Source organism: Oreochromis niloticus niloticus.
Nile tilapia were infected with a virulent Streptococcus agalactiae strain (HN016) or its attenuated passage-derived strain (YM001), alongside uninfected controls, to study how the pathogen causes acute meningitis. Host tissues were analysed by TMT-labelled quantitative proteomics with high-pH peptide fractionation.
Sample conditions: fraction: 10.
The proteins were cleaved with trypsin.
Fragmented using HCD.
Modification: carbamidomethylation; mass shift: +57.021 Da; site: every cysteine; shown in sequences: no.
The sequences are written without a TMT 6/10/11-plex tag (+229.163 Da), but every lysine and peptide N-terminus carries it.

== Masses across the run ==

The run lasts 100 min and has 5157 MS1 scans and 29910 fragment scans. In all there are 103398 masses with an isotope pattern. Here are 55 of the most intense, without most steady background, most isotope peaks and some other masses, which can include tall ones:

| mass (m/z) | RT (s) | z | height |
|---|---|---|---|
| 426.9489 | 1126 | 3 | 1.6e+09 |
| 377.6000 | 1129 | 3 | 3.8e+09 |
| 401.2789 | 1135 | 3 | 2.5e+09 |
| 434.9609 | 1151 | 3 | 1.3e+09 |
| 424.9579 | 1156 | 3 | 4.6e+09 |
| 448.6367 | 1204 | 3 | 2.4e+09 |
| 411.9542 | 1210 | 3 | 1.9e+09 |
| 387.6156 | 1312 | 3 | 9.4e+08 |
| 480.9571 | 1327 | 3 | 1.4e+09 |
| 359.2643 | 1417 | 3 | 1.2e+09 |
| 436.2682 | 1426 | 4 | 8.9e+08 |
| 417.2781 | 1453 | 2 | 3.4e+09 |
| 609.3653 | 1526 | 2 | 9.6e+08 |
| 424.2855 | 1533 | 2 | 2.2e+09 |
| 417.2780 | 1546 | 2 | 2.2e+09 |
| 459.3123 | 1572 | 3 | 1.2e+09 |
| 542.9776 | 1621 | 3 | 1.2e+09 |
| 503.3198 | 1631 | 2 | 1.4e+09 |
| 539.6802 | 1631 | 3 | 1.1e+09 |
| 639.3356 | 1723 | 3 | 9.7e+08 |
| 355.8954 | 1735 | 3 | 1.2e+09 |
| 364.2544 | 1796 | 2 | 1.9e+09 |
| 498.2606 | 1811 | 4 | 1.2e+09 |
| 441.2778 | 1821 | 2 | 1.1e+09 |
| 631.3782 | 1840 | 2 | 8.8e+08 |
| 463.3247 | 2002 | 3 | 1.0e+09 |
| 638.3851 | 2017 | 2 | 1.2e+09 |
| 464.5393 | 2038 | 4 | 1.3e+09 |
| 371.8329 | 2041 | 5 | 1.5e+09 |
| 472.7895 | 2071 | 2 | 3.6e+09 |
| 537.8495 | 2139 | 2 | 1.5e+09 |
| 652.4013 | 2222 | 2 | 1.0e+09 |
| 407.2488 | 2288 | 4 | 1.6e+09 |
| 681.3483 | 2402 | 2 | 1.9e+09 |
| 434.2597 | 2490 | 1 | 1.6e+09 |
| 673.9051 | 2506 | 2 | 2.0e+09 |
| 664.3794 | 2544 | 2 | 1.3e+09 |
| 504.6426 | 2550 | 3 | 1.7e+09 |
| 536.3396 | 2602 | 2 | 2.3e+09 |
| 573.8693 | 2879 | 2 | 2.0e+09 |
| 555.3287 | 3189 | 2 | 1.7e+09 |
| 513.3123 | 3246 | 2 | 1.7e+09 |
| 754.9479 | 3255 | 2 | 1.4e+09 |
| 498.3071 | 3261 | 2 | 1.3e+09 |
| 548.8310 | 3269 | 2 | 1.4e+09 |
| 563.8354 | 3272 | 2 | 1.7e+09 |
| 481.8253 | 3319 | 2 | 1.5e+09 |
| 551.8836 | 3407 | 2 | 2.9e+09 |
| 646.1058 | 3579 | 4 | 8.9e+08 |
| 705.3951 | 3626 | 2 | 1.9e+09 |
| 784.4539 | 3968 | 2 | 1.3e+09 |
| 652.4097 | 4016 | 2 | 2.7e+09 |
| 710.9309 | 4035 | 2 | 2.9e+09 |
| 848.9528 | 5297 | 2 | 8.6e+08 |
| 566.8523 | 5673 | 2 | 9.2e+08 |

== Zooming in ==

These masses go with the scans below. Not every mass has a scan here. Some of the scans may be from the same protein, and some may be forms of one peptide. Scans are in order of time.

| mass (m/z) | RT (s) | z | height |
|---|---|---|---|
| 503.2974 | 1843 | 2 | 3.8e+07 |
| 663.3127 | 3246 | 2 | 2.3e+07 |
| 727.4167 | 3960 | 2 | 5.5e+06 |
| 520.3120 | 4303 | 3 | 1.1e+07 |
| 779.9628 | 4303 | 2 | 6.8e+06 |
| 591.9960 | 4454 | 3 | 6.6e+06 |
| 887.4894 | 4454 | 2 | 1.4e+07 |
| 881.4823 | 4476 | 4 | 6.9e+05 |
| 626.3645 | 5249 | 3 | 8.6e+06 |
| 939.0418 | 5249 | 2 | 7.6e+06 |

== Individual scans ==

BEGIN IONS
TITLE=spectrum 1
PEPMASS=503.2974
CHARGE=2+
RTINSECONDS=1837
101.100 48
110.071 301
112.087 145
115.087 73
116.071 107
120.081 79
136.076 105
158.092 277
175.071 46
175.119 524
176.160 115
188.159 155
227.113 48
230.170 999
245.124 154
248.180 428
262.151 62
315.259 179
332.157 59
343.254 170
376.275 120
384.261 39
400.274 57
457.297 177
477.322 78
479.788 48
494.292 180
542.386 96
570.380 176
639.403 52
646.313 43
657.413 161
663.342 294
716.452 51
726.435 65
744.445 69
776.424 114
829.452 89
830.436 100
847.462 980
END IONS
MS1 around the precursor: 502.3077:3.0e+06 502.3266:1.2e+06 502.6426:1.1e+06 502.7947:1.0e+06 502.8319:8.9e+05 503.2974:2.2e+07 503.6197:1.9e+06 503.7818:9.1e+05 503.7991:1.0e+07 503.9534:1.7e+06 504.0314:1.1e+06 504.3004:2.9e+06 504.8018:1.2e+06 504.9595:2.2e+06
Ion assignments:
ion	m/z
y(1)	175.119
y(2)	262.151
y(7)	663.342
b(1)	343.254
b(2)	400.274
b(3)	457.297
b(4)	570.380
b(5)	657.413
b(6)	744.445
y(1)-17	158.092
y(2)-17	245.124
y(3)-17	332.157
y(7)-17	646.313
b(5)-18	639.403
b(6)-18	726.435
a(1)	315.259
a(4)	542.386
a(6)	716.452
precursor-18^2	494.292
immonium R-17	112.087
whole tag	230.170
First choice: IGGLSSSR (probable)

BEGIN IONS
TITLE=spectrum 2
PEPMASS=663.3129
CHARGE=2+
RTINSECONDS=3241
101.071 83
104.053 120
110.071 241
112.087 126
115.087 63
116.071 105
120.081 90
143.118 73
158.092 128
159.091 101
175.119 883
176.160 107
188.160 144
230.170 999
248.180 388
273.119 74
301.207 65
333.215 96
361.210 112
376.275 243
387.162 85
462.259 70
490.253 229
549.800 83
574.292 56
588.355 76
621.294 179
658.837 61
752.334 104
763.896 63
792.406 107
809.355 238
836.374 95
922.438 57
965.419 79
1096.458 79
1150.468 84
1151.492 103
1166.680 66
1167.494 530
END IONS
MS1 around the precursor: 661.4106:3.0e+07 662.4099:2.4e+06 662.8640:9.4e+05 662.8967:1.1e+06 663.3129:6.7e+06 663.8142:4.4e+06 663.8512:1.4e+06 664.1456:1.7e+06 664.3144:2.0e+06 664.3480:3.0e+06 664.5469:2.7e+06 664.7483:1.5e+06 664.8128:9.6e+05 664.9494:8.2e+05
Ion assignments:
ion	m/z
y(1)	175.119
y(5)	574.292
y(7)	836.374
y(8)	965.419
b(1)	361.210
b(2)	490.253
b(3)	621.294
b(4)	752.334
b(5)	809.355
b(6)	922.438
y(1)-17	158.092
y(2)-17	273.119
y(3)-17	387.162
a(1)	333.215
a(2)	462.259
immonium M	104.053
immonium R-17	112.087
whole tag	230.170
First choice: MEMMGLNDR (confident)

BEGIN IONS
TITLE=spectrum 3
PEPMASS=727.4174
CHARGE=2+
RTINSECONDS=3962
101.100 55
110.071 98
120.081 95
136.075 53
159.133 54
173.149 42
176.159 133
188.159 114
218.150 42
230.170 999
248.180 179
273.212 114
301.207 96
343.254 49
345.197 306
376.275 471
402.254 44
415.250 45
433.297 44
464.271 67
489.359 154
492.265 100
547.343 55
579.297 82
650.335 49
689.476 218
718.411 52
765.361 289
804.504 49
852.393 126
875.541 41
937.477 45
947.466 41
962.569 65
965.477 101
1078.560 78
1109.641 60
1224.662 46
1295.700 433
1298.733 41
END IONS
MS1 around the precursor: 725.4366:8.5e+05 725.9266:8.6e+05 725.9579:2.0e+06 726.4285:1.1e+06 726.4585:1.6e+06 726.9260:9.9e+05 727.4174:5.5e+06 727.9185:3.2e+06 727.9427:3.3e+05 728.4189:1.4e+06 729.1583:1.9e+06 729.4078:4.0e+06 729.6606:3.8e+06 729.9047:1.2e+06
Ion assignments:
ion	m/z
y(1)	376.275
y(2)	489.359
y(4)	689.476
y(5)	804.504
y(6)	875.541
y(7)	962.569
y(8)	1109.641
b(1)	345.197
b(2)	492.265
b(3)	579.297
b(4)	650.335
b(5)	765.361
b(6)	852.393
b(7)	965.477
b(8)	1078.560
b(7)-18	947.466
a(2)	464.271
a(7)	937.477
precursor-18^2	718.411
immonium F	120.081
whole tag	230.170
First choice: DFSADSLLK (confident)

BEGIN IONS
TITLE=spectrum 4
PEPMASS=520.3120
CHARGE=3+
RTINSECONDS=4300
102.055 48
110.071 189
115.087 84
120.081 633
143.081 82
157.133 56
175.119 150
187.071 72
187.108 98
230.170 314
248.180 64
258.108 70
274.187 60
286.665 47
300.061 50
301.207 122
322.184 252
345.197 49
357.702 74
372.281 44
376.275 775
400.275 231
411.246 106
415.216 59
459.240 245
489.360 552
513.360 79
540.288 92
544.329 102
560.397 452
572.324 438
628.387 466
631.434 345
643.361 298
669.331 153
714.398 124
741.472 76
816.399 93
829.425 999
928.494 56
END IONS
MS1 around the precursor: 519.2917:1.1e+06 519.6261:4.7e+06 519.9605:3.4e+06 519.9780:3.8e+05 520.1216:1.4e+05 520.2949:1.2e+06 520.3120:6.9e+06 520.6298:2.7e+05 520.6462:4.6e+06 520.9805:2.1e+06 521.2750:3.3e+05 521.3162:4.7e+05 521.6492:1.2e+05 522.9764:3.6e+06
Ion assignments:
ion	m/z
y(1)	376.275
y(2)	489.360
y(3)	560.397
y(4)	631.434
b(1)	345.197
b(2)	459.240
b(3)	572.324
b(4)	643.361
b(5)	714.398
b(6)	829.425
b(7)	928.494
a(3)	544.329
AA-28 internal	115.087
AA internal	143.081
AD internal	187.071
AAD internal	258.108
whole tag	230.170
First choice: DNLAADVAALK (confident)
Likely also present: AVIDLFEEHVR (3+, m/z 519.63): y(1) 175.119, y(2) 274.187, b(2) 400.275, y(3) 411.246, b(3) 513.360, y(4) 540.288, b(4) 628.387, y(5) 669.331, b(5) 741.472, y(6) 816.399

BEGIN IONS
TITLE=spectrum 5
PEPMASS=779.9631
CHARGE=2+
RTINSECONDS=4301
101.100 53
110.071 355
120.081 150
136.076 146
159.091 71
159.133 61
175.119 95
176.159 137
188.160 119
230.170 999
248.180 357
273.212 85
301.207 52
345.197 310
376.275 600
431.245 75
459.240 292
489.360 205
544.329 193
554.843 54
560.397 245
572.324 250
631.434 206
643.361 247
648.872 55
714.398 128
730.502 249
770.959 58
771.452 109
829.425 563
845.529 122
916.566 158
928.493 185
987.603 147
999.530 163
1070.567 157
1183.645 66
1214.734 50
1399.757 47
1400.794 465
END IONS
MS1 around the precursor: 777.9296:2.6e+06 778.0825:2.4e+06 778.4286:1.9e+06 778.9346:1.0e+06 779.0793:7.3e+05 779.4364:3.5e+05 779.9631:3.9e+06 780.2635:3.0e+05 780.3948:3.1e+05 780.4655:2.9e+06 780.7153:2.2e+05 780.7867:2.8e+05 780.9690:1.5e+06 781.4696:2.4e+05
The same neutral mass as scan 4, in a different charge state and at about the same time. Recurring here: scan 4's b(4), b(5), b(6), b(7), y(1), y(2), y(3) and y(4).
Ion assignments:
ion	m/z
y(1)	376.275
y(2)	489.360
y(3)	560.397
y(4)	631.434
y(5)	730.502
y(6)	845.529
y(7)	916.566
y(8)	987.603
y(10)	1214.734
b(1)	345.197
b(2)	459.240
b(3)	572.324
b(4)	643.361
b(5)	714.398
b(6)	829.425
b(7)	928.493
b(8)	999.530
b(9)	1070.567
b(10)	1183.645
a(2)	431.245
a(3)	544.329
precursor-18^2	770.959
precursor-17^2	771.452
whole tag	230.170
First choice: DNLAADVAALK (confident)

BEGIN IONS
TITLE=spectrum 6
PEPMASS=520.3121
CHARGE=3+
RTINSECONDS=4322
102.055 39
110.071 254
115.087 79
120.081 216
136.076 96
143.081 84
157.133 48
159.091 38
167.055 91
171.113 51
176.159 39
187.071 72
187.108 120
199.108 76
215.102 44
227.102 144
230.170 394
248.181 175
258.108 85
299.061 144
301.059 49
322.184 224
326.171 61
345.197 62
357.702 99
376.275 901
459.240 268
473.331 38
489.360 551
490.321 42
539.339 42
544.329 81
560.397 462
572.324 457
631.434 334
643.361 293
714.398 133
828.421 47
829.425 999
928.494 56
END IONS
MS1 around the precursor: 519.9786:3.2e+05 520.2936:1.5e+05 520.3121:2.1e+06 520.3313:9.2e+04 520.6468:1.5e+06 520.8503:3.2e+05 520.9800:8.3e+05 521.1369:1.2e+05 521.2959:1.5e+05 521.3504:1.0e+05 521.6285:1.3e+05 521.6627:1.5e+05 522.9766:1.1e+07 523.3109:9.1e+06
Same precursor as scan 4 and at about the same time. The peaks in common include scan 4's b(4), b(5), b(6), b(7), y(1), y(2), y(3) and y(4).
Ion assignments:
ion	m/z
y(1)	376.275
y(2)	489.360
y(3)	560.397
y(4)	631.434
b(1)	345.197
b(2)	459.240
b(3)	572.324
b(4)	643.361
b(5)	714.398
b(6)	829.425
b(7)	928.494
a(3)	544.329
AA-28 internal	115.087
AA internal	143.081
VA internal	171.113
AD internal	187.071
DV-28 internal	187.108
DV internal	215.102
AAD internal	258.108
whole tag	230.170
First choice: DNLAADVAALK (confident)

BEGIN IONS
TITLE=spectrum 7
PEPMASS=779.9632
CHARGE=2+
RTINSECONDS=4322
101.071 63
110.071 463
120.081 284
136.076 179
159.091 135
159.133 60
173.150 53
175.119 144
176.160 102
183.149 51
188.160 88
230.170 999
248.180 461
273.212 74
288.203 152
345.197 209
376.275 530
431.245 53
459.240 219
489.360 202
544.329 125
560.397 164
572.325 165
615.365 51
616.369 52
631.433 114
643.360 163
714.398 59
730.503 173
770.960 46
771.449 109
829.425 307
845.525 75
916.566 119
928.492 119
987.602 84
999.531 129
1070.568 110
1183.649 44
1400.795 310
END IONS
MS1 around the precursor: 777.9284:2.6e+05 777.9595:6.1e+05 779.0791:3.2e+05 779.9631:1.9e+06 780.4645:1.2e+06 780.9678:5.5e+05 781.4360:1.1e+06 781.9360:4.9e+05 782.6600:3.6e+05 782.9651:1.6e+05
Same precursor as scan 5 and at about the same time. The peaks in common include that scan's y(1), y(2), y(3), y(4), y(5), y(6), y(7) and y(8).
Ion assignments:
ion	m/z
y(1)	376.275
y(2)	489.360
y(3)	560.397
y(4)	631.433
y(5)	730.503
y(6)	845.525
y(7)	916.566
y(8)	987.602
b(1)	345.197
b(2)	459.240
b(3)	572.325
b(4)	643.360
b(5)	714.398
b(6)	829.425
b(7)	928.492
b(8)	999.531
b(9)	1070.568
b(10)	1183.649
a(2)	431.245
a(3)	544.329
a(4)	615.365
precursor-18^2	770.960
precursor-17^2	771.449
whole tag	230.170
First choice: DNLAADVAALK (confident)

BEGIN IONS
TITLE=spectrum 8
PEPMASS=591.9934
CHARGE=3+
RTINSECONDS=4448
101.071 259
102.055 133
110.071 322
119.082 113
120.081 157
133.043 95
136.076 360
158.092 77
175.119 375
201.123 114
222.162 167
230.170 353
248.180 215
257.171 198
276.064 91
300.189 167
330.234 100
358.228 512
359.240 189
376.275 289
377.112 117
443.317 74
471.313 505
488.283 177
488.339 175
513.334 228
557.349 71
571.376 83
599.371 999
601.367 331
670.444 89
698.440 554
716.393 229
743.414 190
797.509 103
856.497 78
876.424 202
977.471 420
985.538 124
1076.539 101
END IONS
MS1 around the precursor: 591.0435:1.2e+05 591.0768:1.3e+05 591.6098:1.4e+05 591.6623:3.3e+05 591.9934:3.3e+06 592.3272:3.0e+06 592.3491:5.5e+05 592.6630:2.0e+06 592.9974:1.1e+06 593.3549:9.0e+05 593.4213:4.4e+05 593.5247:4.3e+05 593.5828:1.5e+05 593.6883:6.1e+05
Ion assignments:
ion	m/z
y(1)	175.119
y(3)	359.240
y(4)	488.283
y(5)	601.367
y(6)	716.393
y(7)	876.424
y(8)	977.471
y(9)	1076.539
b(1)	358.228
b(2)	471.313
b(3)	599.371
b(4)	698.440
b(5)	797.509
y(1)-17	158.092
a(1)	330.234
a(2)	443.317
a(3)	571.376
a(4)	670.444
VT internal	201.123
CD internal	276.064
VVT internal	300.189
TCD internal	377.112
immonium Q	101.071
immonium E	102.055
immonium C(cam)	133.043
whole tag	230.170
First choice: QIQVVTCDLEALR (confident)

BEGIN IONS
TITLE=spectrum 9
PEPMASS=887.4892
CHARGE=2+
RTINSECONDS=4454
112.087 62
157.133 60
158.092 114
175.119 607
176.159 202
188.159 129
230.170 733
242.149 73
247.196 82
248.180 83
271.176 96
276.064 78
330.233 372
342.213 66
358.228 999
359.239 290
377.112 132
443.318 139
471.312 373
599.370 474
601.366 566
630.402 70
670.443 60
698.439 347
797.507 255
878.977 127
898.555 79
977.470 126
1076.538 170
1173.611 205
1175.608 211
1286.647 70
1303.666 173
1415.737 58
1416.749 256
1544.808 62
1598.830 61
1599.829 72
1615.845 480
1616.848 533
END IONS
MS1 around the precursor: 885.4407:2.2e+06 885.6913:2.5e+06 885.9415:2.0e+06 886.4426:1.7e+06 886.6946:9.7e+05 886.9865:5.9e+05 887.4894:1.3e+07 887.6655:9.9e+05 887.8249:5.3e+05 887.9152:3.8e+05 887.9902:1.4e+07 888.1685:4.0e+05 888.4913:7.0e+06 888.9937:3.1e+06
The same neutral mass as scan 8, at another charge and at about the same time. Recurring here: scan 8's b(3), b(4), b(5), y(1), y(3), y(5), y(8) and y(9).
Ion assignments:
ion	m/z
y(1)	175.119
y(3)	359.239
y(5)	601.366
y(8)	977.470
y(9)	1076.538
y(10)	1175.608
y(11)	1303.666
y(12)	1416.749
b(1)	358.228
b(2)	471.312
b(3)	599.370
b(4)	698.439
b(5)	797.507
b(6)	898.555
b(8)	1173.611
b(10)	1415.737
y(1)-17	158.092
y(2)-17	271.176
y(3)-17	342.213
y(11)-17	1286.647
a(1)	330.233
a(2)	443.318
a(4)	670.443
precursor-17^2	878.977
IQ internal	242.149
CD internal	276.064
TCD internal	377.112
immonium R-17	112.087
whole tag	230.170
First choice: QIQVVTCDLEALR (confident)

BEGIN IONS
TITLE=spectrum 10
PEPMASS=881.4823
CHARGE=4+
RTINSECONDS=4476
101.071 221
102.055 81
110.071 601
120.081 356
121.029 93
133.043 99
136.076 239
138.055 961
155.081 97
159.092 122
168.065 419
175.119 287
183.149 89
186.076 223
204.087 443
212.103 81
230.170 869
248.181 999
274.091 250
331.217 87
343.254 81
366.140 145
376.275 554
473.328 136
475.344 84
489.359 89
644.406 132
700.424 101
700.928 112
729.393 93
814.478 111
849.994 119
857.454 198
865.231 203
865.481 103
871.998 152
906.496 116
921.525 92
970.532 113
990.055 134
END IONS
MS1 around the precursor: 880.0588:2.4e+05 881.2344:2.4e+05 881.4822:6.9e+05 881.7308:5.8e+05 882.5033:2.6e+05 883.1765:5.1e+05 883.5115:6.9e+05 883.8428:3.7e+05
Ion assignments:
ion	m/z
y(1)	175.119
y(6)	644.406
y(11)^2	700.424
y(13)^2	814.478
y(14)^2	871.998
y(15)^2	921.525
y(16)^2	990.055
b(4)	729.393
b(5)	857.454
b(6)	970.532
a(1)	331.217
precursor-64^4	865.231
immonium Q	101.071
immonium E	102.055
immonium H	110.071
whole tag	230.170
y(11)^2 iso1	700.928
precursor-64^4 iso1	865.481
First choice: ELQEQIM[Oxidation]AQQVHVDLDVSKPDLTAALR at M+1 (probable)

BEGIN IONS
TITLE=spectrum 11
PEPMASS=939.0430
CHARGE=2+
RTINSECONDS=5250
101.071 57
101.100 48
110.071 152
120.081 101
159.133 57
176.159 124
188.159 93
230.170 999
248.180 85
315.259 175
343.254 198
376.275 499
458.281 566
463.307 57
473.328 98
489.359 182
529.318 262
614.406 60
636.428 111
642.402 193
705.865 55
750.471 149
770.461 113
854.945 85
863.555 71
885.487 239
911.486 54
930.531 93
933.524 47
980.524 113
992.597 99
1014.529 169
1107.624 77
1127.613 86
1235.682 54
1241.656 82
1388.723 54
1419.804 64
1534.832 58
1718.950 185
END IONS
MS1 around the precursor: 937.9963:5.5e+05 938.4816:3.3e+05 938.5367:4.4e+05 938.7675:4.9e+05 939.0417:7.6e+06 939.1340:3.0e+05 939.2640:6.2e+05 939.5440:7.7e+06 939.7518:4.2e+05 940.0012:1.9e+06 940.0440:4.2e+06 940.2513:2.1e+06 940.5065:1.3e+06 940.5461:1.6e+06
Ion assignments:
ion	m/z
y(1)	376.275
y(2)	489.359
y(3)	636.428
y(4)	750.471
y(5)	863.555
y(6)	992.597
y(7)	1107.624
y(8)	1235.682
y(10)	1419.804
y(11)	1534.832
b(1)	343.254
b(2)	458.281
b(3)	529.318
b(4)	642.402
b(5)	770.461
b(6)	885.487
b(7)	1014.529
b(8)	1127.613
b(9)	1241.656
b(10)	1388.723
a(1)	315.259
a(4)	614.406
precursor-17^2	930.531
immonium Q	101.071
immonium F	120.081
whole tag	230.170
First choice: IDALQDEINFLK (confident)

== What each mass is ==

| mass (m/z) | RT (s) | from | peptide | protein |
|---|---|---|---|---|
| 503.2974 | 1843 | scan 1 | IGGLSSSR | GFAP |
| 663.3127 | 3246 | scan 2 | MEMMGLNDR | GFAP |
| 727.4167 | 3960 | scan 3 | DFSADSLLK | GFAP |
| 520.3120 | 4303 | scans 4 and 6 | DNLAADVAALK | GFAP |
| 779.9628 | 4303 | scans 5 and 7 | DNLAADVAALK | GFAP |
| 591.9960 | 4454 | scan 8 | QIQVVTCDLEALR | GFAP |
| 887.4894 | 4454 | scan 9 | QIQVVTCDLEALR | GFAP |
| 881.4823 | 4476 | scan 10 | ELQEQIM[Oxidation]AQQVHVDLDVSKPDLTAALR at M+1 | GFAP |
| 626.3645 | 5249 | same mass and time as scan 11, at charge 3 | IDALQDEINFLK | GFAP |
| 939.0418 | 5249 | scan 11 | IDALQDEINFLK | GFAP |

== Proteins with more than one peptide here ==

- Scans 1, 2, 3, 4, 5, 6, 7, 8, 9, 10 and 11: 7 peptides of Glial fibrillary acidic protein (GFAP, A0A669EJD5). These scans cover residues 26-33, 71-79, 91-99, 162-172, 210-221, 230-256 and 308-320 of its 453 residues.